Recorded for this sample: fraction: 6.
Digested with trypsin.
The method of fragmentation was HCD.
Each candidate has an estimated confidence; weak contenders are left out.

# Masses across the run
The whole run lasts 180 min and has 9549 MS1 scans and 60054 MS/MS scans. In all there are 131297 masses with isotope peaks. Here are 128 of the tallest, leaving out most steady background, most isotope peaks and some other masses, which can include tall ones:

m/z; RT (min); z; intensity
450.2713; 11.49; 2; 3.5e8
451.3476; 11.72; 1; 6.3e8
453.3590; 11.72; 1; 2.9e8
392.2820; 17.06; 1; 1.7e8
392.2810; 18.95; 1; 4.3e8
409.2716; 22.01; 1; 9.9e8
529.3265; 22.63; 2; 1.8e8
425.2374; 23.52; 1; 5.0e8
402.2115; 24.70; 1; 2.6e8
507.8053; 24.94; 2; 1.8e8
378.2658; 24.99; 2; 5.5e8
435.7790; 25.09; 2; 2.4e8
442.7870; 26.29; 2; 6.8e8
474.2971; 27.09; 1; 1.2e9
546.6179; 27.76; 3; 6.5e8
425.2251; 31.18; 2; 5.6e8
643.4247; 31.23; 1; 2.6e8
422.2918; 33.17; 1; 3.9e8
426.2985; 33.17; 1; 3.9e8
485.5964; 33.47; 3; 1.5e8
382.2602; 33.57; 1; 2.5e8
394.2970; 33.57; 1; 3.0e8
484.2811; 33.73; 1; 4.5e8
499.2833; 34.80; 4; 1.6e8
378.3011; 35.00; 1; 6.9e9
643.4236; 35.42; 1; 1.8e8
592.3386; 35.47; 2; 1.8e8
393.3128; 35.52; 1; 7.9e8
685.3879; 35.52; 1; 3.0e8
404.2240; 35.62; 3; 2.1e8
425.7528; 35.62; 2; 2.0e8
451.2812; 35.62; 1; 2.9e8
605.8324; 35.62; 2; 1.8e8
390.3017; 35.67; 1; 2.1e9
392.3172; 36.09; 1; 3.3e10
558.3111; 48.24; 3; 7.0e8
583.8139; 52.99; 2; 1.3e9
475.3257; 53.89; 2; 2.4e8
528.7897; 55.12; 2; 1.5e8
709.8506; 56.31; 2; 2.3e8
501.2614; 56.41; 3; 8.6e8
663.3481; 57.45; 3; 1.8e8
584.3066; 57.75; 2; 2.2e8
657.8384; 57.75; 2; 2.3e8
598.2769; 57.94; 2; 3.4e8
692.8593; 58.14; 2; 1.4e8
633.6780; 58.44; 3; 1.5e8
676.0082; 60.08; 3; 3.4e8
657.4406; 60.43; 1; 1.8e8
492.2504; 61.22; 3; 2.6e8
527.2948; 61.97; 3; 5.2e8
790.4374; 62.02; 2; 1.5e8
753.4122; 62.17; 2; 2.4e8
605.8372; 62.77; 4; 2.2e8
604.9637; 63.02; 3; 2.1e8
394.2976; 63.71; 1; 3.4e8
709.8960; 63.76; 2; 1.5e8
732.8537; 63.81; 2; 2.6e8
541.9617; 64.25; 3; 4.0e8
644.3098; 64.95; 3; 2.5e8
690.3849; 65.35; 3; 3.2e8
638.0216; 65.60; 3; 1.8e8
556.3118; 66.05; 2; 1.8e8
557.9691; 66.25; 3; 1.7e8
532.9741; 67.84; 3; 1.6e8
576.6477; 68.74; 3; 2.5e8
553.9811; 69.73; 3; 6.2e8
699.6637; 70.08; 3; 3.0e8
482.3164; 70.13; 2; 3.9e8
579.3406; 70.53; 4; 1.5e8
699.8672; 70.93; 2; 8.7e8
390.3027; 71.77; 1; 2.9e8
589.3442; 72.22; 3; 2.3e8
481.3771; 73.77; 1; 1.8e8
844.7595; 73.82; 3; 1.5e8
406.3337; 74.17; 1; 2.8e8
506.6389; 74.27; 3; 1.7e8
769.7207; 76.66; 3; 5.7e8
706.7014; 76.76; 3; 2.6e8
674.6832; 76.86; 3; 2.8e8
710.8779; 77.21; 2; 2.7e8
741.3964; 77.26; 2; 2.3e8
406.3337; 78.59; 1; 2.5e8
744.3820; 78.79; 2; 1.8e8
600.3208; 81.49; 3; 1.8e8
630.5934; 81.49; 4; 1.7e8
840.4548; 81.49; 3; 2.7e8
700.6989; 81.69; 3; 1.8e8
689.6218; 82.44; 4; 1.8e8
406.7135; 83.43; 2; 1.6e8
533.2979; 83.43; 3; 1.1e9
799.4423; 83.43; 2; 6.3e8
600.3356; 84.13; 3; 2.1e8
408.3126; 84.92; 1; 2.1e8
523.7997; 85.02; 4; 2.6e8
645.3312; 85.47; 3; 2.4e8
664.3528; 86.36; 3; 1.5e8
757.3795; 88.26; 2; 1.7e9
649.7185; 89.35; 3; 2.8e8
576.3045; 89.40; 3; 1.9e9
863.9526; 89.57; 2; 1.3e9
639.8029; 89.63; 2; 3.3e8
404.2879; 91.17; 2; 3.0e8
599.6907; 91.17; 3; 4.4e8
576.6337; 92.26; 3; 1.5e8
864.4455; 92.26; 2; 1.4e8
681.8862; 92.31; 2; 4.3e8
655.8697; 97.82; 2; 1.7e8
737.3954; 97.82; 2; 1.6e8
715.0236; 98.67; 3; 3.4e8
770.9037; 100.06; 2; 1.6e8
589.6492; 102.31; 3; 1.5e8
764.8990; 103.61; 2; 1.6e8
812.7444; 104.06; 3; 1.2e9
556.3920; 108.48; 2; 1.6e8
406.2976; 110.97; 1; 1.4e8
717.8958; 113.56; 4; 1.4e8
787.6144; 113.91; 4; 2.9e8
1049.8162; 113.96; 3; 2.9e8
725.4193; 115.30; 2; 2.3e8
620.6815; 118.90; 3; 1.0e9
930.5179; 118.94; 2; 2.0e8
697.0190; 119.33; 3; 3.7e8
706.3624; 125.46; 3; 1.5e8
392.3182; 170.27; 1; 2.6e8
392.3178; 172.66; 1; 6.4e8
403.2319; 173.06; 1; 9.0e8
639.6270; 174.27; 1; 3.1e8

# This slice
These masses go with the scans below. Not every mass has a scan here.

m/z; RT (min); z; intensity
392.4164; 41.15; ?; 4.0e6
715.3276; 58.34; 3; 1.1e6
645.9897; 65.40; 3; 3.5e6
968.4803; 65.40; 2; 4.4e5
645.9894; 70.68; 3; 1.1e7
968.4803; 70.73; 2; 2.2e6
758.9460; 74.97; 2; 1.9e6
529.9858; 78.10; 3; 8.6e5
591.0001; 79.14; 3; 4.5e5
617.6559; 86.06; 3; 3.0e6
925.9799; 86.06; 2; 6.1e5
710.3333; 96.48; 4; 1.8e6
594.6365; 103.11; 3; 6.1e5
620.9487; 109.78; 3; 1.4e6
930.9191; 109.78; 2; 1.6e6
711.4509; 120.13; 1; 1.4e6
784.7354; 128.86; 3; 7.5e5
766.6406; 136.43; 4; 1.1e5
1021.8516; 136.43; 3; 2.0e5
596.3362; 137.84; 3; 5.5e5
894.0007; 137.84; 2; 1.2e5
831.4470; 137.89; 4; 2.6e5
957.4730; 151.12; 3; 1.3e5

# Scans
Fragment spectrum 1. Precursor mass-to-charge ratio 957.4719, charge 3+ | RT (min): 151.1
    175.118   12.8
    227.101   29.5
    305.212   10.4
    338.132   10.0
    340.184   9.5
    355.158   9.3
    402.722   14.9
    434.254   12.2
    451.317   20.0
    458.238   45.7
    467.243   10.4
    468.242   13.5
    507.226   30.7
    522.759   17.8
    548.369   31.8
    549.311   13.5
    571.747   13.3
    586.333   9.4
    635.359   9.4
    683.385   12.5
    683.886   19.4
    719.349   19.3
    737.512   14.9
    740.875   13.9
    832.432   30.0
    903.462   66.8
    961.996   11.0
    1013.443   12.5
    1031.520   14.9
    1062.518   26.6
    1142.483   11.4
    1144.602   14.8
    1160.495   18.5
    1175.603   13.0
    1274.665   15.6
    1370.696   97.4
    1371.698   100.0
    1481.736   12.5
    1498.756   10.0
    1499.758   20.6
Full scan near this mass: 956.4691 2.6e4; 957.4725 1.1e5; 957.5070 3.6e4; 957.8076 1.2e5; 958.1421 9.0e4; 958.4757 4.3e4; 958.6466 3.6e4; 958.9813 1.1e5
Call: (tmtpro)-ESES(ph)LTELVQPEIQPQEFLNR (55%); or (tmtpro)-ES(ph)ESLTELVQPEIQPQEFLNR (40%)
The site of the modification is ambiguous.
Matched peaks under the best match: {"y1+": 175.118, "y4+": 549.311, "y7+": 903.462, "y8+": 1031.520, "y9+": 1144.602, "y11+": 1370.696, "y12+": 1498.756, "b1+": 434.254, "b7+": 1160.495, "y12-NH3+": 1481.736, "y12-H2O++": 740.875, "y16-H2O++": 961.996, "b4-H3PO4+": 719.349, "b5-H3PO4+": 832.432, "b6-H2O+": 1013.443, "b7-H3PO4+": 1062.518, "b7-H2O+": 1142.483, "b8-H3PO4+": 1175.603, "b9-H3PO4+": 1274.665, "int PE": 227.101, "int PEI": 340.184, "int QPE": 355.158, "int QPEI": 468.242, "tag ion": 305.212, "y11+ isotope": 1371.698}

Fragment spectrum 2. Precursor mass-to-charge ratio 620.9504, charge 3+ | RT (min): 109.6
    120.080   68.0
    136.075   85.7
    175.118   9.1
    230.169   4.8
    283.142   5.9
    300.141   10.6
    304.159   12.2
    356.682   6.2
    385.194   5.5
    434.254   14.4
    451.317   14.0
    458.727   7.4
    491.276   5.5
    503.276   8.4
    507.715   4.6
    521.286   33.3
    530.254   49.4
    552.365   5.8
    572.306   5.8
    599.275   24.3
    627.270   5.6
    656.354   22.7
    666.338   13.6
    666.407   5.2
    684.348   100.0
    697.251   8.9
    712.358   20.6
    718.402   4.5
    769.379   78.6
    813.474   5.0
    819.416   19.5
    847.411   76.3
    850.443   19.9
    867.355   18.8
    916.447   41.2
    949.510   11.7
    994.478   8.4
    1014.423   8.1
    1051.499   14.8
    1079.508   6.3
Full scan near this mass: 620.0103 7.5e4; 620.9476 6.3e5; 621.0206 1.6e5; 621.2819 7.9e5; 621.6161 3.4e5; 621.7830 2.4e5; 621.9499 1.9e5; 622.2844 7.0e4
Call: (tmtpro)-ESYYFGLS(ph)PEER (99%)
Matched peaks: {"y1+": 175.118, "y2+": 304.159, "y4+": 530.254, "y5+": 697.251, "y7+": 867.355, "y8+": 1014.423, "y8++": 507.715, "b1+": 434.254, "b2+": 521.286, "b3+": 684.348, "b4+": 847.411, "b5+": 994.478, "b6+": 1051.499, "y5-H3PO4+": 599.275, "y5-H3PO4++": 300.141, "y6-H3PO4+": 712.358, "y6-H3PO4++": 356.682, "y7-H3PO4+": 769.379, "y7-H3PO4++": 385.194, "y8-H3PO4+": 916.447, "y8-H3PO4++": 458.727, "y9-H3PO4+": 1079.508, "b2-H2O+": 503.276, "b3-H2O+": 666.338, "a3+": 656.354, "a4+": 819.416, "immonium F": 120.080, "immonium Y": 136.075}

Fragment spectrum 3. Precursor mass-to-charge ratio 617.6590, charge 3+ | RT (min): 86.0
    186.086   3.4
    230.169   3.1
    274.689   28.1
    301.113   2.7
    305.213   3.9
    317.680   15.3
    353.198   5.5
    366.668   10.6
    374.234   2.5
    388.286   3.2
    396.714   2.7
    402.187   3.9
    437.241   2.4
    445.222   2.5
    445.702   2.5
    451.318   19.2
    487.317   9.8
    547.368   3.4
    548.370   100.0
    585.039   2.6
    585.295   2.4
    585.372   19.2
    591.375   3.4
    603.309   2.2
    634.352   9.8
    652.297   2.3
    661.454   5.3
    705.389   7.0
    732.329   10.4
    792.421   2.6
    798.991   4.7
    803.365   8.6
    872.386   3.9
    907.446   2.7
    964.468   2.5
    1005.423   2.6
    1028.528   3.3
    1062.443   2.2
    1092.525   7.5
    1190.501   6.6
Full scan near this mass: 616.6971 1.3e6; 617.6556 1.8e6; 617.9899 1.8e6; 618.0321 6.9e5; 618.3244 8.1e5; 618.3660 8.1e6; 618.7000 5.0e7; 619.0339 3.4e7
Call: (tmtpro)-S(ph)LM(ox)ASDGQLPK(tmtpro) (90%)
Matched peaks: {"y1+": 451.318, "y2+": 548.370, "y2++": 274.689, "y3+": 661.454, "b2+": 585.295, "b3+": 732.329, "b4+": 803.365, "b6+": 1005.423, "b7+": 1062.443, "b8+": 1190.501, "b2-H3PO4+": 487.317, "b3-H3PO4+": 634.352, "b4-H3PO4+": 705.389, "b5-H3PO4+": 792.421, "b5-H2O+": 872.386, "b6-H3PO4+": 907.446, "b7-H3PO4+": 964.468, "b8-H3PO4+": 1092.525, "int GQ": 186.086, "int DGQ": 301.113, "tag ion": 305.213}

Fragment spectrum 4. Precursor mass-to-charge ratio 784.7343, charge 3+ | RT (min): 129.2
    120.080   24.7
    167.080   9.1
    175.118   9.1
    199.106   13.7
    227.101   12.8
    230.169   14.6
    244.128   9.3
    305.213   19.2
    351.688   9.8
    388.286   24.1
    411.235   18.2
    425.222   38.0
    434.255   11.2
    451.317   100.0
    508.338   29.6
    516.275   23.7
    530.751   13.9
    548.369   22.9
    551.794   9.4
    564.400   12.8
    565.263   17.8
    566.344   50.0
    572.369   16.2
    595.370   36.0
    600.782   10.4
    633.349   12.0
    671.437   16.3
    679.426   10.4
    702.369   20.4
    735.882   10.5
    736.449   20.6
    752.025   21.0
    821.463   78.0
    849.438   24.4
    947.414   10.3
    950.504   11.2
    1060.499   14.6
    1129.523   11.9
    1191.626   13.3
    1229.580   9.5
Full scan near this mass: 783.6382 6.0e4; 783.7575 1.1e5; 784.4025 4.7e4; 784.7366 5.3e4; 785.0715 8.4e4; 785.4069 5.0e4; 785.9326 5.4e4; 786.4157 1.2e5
Call: (tmtpro)-EAQS(ph)FISAAIEPESGK(tmtpro) (99%)
Matched peaks: {"y1+": 451.317, "y2+": 508.338, "y3+": 595.370, "y5+": 821.463, "y5++": 411.235, "y6+": 950.504, "b1+": 434.255, "b3+": 633.349, "b5+": 947.414, "b6+": 1060.499, "b4-H3PO4+": 702.369, "b5-H3PO4+": 849.438, "b7-H2O+": 1129.523, "b9-H3PO4+": 1191.626, "int EP-CO": 199.106, "int EP": 227.101, "immonium F": 120.080, "tag ion": 305.213}

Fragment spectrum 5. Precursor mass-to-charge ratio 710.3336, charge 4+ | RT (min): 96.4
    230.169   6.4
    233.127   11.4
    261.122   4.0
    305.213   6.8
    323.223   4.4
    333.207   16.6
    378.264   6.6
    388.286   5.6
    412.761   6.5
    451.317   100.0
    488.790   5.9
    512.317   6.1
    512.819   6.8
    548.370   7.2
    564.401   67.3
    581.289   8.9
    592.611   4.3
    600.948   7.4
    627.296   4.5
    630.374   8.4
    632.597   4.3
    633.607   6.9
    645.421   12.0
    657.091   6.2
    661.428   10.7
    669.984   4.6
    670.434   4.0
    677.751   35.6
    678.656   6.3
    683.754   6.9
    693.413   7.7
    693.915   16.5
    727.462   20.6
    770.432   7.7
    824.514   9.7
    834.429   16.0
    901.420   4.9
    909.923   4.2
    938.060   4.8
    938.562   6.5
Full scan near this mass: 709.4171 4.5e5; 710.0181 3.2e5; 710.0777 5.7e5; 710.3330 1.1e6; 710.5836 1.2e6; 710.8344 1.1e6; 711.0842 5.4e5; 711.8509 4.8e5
Call: (tmtpro)-M(ox)ELGT(ph)PLRHS(ph)GSTS(ph)PYLK(tmtpro) (30%); or (tmtpro)-M(ox)ELGT(ph)PLRHSGS(ph)TS(ph)PYLK(tmtpro) (25%); or (tmtpro)-M(ox)ELGT(ph)PLRHSGST(ph)S(ph)PYLK(tmtpro) (10%); or (tmtpro)-M(ox)ELGT(ph)PLRHS(ph)GS(ph)TSPYLK(tmtpro) (5%)
The site of the modification is ambiguous.
Matched peaks under the best match: {"y1+": 451.317, "y2+": 564.401, "y3+": 727.462, "y4+": 824.514, "y4++": 412.761, "b2+": 581.289, "b3-CH4SO+": 630.374, "b5-H3PO4+": 834.429, "int PY-CO": 233.127, "int PY": 261.122, "tag ion": 305.213}

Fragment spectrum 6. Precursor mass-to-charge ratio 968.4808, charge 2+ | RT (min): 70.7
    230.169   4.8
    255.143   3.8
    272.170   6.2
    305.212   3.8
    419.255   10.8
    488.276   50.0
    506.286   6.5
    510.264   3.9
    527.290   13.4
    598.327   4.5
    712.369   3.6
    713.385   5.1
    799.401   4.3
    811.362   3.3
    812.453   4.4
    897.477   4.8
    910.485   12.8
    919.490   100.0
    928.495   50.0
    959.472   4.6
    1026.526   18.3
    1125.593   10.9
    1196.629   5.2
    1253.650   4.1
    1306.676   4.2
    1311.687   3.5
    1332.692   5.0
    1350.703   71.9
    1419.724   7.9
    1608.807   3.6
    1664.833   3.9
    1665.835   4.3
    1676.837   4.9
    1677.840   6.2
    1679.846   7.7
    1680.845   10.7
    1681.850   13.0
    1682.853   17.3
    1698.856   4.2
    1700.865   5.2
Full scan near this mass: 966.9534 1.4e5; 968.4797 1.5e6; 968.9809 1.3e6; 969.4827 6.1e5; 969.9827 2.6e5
Call: (tmtpro)-NS(ph)PGAVGGLSNAPGTPR (99%)
Matched peaks: {"y2+": 272.170, "y5+": 527.290, "y6+": 598.327, "y7+": 712.369, "y8+": 799.401, "y11+": 1026.526, "y12+": 1125.593, "y13+": 1196.629, "y14+": 1253.650, "y15+": 1350.703, "b1+": 419.255, "b5+": 811.362, "y2-NH3+": 255.143, "y5-NH3+": 510.264, "y15-H2O+": 1332.692, "y16-H3PO4+": 1419.724, "b2-H3PO4+": 488.276, "b5-H3PO4+": 713.385, "b6-H3PO4+": 812.453, "b12-H3PO4+": 1311.687, "precursor-H3PO4++": 919.490, "precursor-H2O++": 959.472, "tag ion": 305.212}

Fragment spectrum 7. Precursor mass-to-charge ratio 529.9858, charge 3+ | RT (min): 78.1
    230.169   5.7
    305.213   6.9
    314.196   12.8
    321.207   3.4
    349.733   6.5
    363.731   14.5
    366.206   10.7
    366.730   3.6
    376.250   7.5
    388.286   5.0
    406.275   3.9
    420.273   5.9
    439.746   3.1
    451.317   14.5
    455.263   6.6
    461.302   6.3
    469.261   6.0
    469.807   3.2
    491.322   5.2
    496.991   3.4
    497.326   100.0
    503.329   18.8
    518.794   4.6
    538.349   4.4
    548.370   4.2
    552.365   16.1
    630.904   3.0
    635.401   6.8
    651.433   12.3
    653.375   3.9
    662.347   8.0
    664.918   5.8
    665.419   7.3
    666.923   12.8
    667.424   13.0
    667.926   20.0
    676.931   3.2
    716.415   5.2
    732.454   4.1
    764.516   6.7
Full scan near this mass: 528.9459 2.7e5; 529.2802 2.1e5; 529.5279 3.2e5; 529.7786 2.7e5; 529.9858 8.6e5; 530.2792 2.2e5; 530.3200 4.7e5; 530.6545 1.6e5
Call: (tmtpro)-RPS(ph)VLVTK(tmtpro) (95%)
Matched peaks: {"y1+": 451.317, "y2+": 552.365, "y3+": 651.433, "y4+": 764.516, "b5++": 469.261, "b6++": 518.794, "b3-H3PO4++": 314.196, "b4-H3PO4++": 363.731, "b5-H3PO4++": 420.273, "b6-H3PO4++": 469.807, "precursor-H3PO4+++": 497.326, "tag ion": 305.213}

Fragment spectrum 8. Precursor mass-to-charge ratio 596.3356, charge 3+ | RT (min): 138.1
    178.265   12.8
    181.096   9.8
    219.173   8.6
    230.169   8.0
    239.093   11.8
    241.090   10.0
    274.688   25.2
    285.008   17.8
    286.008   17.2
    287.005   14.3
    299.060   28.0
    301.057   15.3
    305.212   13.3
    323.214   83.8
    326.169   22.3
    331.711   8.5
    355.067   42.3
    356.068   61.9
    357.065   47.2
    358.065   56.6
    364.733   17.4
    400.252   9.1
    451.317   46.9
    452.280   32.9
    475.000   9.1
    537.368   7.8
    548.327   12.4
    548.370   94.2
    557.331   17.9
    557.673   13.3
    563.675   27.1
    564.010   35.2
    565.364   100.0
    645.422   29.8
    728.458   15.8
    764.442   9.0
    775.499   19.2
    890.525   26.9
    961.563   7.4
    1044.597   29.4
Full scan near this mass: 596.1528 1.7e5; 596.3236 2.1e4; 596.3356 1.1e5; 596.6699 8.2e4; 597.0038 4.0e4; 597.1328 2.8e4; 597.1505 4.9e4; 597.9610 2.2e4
Call: (tmtpro)-FLPLDAT(ph)PPK(tmtpro) (99%)
Matched peaks: {"y1+": 451.317, "y2+": 548.370, "y2++": 274.688, "y3+": 645.422, "y3++": 323.214, "b1+": 452.280, "b2+": 565.364, "b4+": 775.499, "b5+": 890.525, "b6+": 961.563, "y4-H3PO4+": 728.458, "y4-H3PO4++": 364.733, "y5-H3PO4++": 400.252, "b7-H3PO4+": 1044.597, "a2+": 537.368, "precursor-H3PO4+++": 563.675, "int PLD": 326.169, "tag ion": 305.212, "precursor-H3PO4+++ isotope": 564.010}

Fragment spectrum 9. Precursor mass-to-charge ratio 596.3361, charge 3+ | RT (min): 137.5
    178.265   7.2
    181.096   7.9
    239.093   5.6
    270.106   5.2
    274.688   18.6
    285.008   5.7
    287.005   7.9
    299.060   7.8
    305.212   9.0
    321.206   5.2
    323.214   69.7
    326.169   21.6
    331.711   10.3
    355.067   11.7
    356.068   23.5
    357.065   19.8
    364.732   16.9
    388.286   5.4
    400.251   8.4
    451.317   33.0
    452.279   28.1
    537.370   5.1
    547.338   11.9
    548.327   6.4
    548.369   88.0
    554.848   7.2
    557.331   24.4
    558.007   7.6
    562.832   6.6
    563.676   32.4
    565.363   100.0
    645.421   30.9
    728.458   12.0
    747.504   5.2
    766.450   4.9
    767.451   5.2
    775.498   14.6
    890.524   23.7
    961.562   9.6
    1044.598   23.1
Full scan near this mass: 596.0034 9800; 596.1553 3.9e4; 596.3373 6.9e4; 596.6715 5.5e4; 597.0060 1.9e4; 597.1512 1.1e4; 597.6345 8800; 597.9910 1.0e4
Same precursor as scan 8. Recurring here: that scan's b4+, b5+, b6+, y1+, y2+, y2++, y3+ and y3++.
Call: (tmtpro)-FLPLDAT(ph)PPK(tmtpro) (99%)
Matched peaks: {"y1+": 451.317, "y2+": 548.369, "y2++": 274.688, "y3+": 645.421, "y3++": 323.214, "b1+": 452.279, "b2+": 565.363, "b4+": 775.498, "b5+": 890.524, "b6+": 961.562, "y4-H3PO4+": 728.458, "y4-H3PO4++": 364.732, "y5-H3PO4++": 400.251, "y8-H3PO4++": 562.832, "b7-H3PO4+": 1044.598, "a2+": 537.370, "a4+": 747.504, "precursor-H3PO4+++": 563.676, "int PLD": 326.169, "tag ion": 305.212}

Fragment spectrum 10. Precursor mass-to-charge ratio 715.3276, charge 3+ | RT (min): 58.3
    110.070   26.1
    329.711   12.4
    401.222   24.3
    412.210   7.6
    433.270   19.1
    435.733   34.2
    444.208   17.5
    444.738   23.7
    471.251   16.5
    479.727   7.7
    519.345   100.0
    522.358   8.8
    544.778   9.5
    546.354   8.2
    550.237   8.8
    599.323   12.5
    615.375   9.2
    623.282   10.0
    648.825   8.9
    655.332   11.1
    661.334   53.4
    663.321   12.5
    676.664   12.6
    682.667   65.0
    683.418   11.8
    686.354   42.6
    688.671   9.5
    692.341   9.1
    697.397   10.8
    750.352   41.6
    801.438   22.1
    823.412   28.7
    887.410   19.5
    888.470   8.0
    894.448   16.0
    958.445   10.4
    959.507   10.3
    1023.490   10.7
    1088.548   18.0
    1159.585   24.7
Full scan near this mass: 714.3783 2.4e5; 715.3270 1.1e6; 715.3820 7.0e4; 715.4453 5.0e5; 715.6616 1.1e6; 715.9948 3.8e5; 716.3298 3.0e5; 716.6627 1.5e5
Call: (tmtpro)-QLS(ph)ADSAEAHSLNM(ox)NR (98%)
Matched peaks: {"y4+": 550.237, "y5+": 663.321, "y6+": 750.352, "y7+": 887.410, "y7++": 444.208, "y8+": 958.445, "y8++": 479.727, "y11++": 623.282, "b1+": 433.270, "b2+": 546.354, "y5-CH4SO+": 599.323, "y6-CH4SO+": 686.354, "y7-CH4SO+": 823.412, "y7-CH4SO++": 412.210, "y8-CH4SO+": 894.448, "y9-CH4SO+": 1023.490, "b3-H3PO4+": 615.375, "b5-H3PO4+": 801.438, "b6-H3PO4+": 888.470, "b7-H3PO4+": 959.507, "b8-H3PO4+": 1088.548, "b9-H3PO4+": 1159.585, "b10-H3PO4++": 648.825, "b11-H3PO4++": 692.341, "precursor-H3PO4+++": 682.667, "immonium H": 110.070}

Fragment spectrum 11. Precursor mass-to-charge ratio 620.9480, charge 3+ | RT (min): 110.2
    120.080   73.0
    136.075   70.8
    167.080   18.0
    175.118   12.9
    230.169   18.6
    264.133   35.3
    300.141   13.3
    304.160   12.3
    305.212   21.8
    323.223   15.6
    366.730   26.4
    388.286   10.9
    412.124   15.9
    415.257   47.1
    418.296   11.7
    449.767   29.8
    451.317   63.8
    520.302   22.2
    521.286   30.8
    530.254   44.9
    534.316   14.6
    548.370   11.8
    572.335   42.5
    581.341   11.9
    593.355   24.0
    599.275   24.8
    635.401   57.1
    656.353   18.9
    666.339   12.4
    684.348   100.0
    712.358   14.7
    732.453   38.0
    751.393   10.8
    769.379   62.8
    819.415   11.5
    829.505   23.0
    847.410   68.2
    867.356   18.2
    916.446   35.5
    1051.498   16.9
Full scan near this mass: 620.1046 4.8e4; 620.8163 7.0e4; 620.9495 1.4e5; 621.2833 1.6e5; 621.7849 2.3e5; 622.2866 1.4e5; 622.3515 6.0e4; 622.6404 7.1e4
The same precursor as scan 2. The peaks in common include that scan's b2+, b3+, b4+, b6+, y1+, y2+, y4+ and y7+.
Call: (tmtpro)-ESYYFGLS(ph)PEER (99%)
Matched peaks: {"y1+": 175.118, "y2+": 304.160, "y4+": 530.254, "y7+": 867.356, "b2+": 521.286, "b3+": 684.348, "b4+": 847.410, "b6+": 1051.498, "y5-H3PO4+": 599.275, "y5-H3PO4++": 300.141, "y6-H3PO4+": 712.358, "y7-H3PO4+": 769.379, "y8-H3PO4+": 916.446, "b3-H2O+": 666.339, "a3+": 656.353, "a4+": 819.415, "immonium F": 120.080, "immonium Y": 136.075, "tag ion": 305.212}

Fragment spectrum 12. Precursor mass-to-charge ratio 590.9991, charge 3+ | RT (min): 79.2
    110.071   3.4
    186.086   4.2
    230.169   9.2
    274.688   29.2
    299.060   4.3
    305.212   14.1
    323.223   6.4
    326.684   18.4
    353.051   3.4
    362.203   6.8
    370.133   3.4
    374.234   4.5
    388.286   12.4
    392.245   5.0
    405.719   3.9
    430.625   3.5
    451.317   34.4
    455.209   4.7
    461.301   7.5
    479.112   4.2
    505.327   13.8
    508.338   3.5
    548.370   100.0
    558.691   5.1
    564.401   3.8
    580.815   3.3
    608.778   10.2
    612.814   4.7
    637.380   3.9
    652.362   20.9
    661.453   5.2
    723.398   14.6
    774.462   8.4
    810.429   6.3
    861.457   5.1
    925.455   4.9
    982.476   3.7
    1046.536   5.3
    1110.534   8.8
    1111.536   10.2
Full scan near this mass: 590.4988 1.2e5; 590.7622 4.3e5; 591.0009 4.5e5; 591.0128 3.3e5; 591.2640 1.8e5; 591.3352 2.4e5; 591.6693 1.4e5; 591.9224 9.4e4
Against scan 3, the neutral mass is about 79.98 Da lighter. The peaks in common include that scan's y1+, y2+, y2++ and y3+. Moved by the same mass: scan 3's b2+ to 505.327, b3+ to 652.362, b4+ to 723.398, b6+ to 925.455, b7+ to 982.476.
Call: (tmtpro)-SLM(ox)ASDGQLPK(tmtpro) (99%)
Matched peaks: {"y1+": 451.317, "y2+": 548.370, "y2++": 274.688, "y3+": 661.453, "b1+": 392.245, "b2+": 505.327, "b3+": 652.362, "b4+": 723.398, "b5+": 810.429, "b6+": 925.455, "b7+": 982.476, "b8+": 1110.534, "b6-CH4SO+": 861.457, "b8-CH4SO+": 1046.536, "int GQ": 186.086, "tag ion": 305.212, "b8+ isotope": 1111.536}

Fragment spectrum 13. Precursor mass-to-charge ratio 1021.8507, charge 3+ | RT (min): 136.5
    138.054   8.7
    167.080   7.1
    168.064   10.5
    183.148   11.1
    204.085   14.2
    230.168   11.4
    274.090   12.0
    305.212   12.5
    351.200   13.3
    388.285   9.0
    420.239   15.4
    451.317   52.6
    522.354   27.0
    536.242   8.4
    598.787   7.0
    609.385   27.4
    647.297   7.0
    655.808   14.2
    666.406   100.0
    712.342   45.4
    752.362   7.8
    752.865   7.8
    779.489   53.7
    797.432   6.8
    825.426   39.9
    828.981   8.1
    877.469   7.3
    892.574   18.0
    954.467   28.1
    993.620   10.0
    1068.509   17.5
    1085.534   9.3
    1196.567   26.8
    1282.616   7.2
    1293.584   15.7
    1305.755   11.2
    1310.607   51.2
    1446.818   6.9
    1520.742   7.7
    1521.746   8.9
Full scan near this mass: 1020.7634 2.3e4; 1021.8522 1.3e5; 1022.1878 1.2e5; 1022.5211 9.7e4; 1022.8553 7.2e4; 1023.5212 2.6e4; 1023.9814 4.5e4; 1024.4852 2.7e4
Call: (tmtpro)-DYEIENQNPLAS(ph)PTNTLLGSAK(tmtpro) (98%)
Matched peaks: {"y1+": 451.317, "y2+": 522.354, "y3+": 609.385, "y4+": 666.406, "y5+": 779.489, "y6+": 892.574, "y7+": 993.620, "y10+": 1305.755, "y14++": 877.469, "b1+": 420.239, "b3+": 712.342, "b4+": 825.426, "b5+": 954.467, "b6+": 1068.509, "b7+": 1196.567, "b8+": 1310.607, "b10+": 1520.742, "b8-NH3+": 1293.584, "a4+": 797.432, "a8+": 1282.616, "tag ion": 305.212, "b10+ isotope": 1521.746}

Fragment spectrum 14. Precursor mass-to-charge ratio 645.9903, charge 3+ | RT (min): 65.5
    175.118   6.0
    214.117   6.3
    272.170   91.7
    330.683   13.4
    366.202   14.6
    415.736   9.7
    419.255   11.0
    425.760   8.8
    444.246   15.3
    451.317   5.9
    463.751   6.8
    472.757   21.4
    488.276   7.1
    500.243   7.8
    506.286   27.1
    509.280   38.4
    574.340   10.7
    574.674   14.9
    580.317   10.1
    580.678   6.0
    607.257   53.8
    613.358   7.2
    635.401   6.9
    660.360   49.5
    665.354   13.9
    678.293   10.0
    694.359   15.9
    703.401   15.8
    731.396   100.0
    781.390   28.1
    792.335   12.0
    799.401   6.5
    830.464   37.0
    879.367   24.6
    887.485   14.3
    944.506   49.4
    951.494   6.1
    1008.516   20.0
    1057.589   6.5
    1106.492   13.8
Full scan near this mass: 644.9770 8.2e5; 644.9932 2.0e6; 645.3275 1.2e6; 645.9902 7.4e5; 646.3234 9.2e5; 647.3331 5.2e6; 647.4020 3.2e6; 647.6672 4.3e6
Call: (tmtpro)-NSPGAVGGLSNAPGT(ph)PR (99%)
Matched peaks: {"y1+": 175.118, "y2+": 272.170, "y5+": 607.257, "y6+": 678.293, "y7+": 792.335, "y8+": 879.367, "y11+": 1106.492, "b1+": 419.255, "b2+": 506.286, "b4+": 660.360, "b5+": 731.396, "b6+": 830.464, "b7+": 887.485, "b8+": 944.506, "b9+": 1057.589, "y5-H3PO4+": 509.280, "y6-H3PO4+": 580.317, "y7-H3PO4+": 694.359, "y8-H3PO4+": 781.390, "y10-H3PO4+": 951.494, "y11-H3PO4+": 1008.516, "b2-H2O+": 488.276, "a5+": 703.401, "int VGG": 214.117}

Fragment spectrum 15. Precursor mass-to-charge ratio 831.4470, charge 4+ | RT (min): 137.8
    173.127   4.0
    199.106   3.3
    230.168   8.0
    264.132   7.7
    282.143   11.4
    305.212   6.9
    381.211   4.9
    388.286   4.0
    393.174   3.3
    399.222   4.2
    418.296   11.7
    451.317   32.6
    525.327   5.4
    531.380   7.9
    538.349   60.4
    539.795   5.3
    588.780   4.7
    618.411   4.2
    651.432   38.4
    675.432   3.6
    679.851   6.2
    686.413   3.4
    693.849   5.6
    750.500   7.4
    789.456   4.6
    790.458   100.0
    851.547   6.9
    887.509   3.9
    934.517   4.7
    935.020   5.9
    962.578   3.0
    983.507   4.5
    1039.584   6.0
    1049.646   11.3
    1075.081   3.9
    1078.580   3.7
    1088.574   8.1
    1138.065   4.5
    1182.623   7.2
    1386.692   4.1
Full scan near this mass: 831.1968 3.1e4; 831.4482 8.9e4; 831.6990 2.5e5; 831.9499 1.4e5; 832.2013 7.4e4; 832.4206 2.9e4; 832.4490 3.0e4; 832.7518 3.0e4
Call: (tmtpro)-LLSGDPPES(ph)PSK(tmtpro)S(ph)PLPTTVLSK(tmtpro) (70%); or (tmtpro)-LLSGDPPES(ph)PS(ph)K(tmtpro)SPLPTTVLSK(tmtpro) (20%); or (tmtpro)-LLSGDPPESPS(ph)K(tmtpro)S(ph)PLPTTVLSK(tmtpro) (10%)
The site of the modification is ambiguous.
Matched peaks under the best match: {"y1+": 451.317, "y2+": 538.349, "y3+": 651.432, "y4+": 750.500, "y5+": 851.547, "y7+": 1049.646, "y7++": 525.327, "b1+": 418.296, "b2+": 531.380, "b3+": 618.411, "b4+": 675.432, "b5+": 790.458, "b6+": 887.509, "b9-H3PO4+": 1182.623, "b13-H3PO4++": 983.507, "b15-H3PO4++": 1088.574, "int PT": 199.106, "int PTTV": 399.222, "tag ion": 305.212}

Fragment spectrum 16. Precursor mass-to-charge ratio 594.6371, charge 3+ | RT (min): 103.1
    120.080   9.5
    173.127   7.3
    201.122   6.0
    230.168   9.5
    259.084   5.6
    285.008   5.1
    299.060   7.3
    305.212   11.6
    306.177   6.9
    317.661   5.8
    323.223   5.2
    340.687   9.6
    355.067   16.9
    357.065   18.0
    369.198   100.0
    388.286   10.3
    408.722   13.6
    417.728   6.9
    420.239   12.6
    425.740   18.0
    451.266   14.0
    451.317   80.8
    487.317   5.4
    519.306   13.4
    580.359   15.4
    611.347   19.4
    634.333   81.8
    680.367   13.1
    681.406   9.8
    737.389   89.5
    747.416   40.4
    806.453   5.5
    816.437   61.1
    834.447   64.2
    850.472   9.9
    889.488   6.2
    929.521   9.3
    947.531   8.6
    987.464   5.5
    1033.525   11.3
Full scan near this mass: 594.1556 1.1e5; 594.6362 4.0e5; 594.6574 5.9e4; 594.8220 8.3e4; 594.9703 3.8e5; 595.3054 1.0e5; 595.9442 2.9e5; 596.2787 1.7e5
Call: (tmtpro)-DVDLSLGS(ph)C(cam)K(tmtpro) (99%)
Matched peaks: {"y1+": 451.317, "y2+": 611.347, "y2++": 306.177, "b1+": 420.239, "b2+": 519.306, "b3+": 634.333, "b4+": 747.416, "b5+": 834.447, "b6+": 947.531, "y3-H3PO4+": 680.367, "y3-H3PO4++": 340.687, "y4-H3PO4+": 737.389, "y4-H3PO4++": 369.198, "y5-H3PO4+": 850.472, "y5-H3PO4++": 425.740, "b5-H2O+": 816.437, "b6-H2O+": 929.521, "a5+": 806.453, "int LS-CO": 173.127, "int LS": 201.122, "tag ion": 305.212}

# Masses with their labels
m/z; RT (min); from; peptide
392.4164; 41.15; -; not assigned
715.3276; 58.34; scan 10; (tmtpro)-QLS(ph)ADSAEAHSLNM(ox)NR
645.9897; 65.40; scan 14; (tmtpro)-NSPGAVGGLSNAPGT(ph)PR
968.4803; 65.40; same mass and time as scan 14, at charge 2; (tmtpro)-NSPGAVGGLSNAPGT(ph)PR
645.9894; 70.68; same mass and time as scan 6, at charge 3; (tmtpro)-NS(ph)PGAVGGLSNAPGTPR
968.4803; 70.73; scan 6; (tmtpro)-NS(ph)PGAVGGLSNAPGTPR
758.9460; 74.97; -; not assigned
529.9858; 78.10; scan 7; (tmtpro)-RPS(ph)VLVTK(tmtpro)
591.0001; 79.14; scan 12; (tmtpro)-SLM(ox)ASDGQLPK(tmtpro)
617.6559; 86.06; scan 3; (tmtpro)-S(ph)LM(ox)ASDGQLPK(tmtpro)
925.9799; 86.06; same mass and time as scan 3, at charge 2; (tmtpro)-S(ph)LM(ox)ASDGQLPK(tmtpro)
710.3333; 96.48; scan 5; (tmtpro)-M(ox)ELGT(ph)PLRHS(ph)GSTS(ph)PYLK(tmtpro) (only a guess)
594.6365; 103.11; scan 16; (tmtpro)-DVDLSLGS(ph)C(cam)K(tmtpro)
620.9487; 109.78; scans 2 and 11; (tmtpro)-ESYYFGLS(ph)PEER
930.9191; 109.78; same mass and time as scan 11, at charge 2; (tmtpro)-ESYYFGLS(ph)PEER
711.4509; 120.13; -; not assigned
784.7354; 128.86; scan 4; (tmtpro)-EAQS(ph)FISAAIEPESGK(tmtpro)
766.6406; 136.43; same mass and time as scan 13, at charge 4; (tmtpro)-DYEIENQNPLAS(ph)PTNTLLGSAK(tmtpro)
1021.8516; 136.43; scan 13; (tmtpro)-DYEIENQNPLAS(ph)PTNTLLGSAK(tmtpro)
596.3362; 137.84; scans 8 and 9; (tmtpro)-FLPLDAT(ph)PPK(tmtpro)
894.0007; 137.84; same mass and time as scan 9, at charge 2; (tmtpro)-FLPLDAT(ph)PPK(tmtpro)
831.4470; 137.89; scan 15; (tmtpro)-LLSGDPPES(ph)PSK(tmtpro)S(ph)PLPTTVLSK(tmtpro) (site uncertain)
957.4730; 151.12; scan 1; (tmtpro)-ESES(ph)LTELVQPEIQPQEFLNR (site uncertain)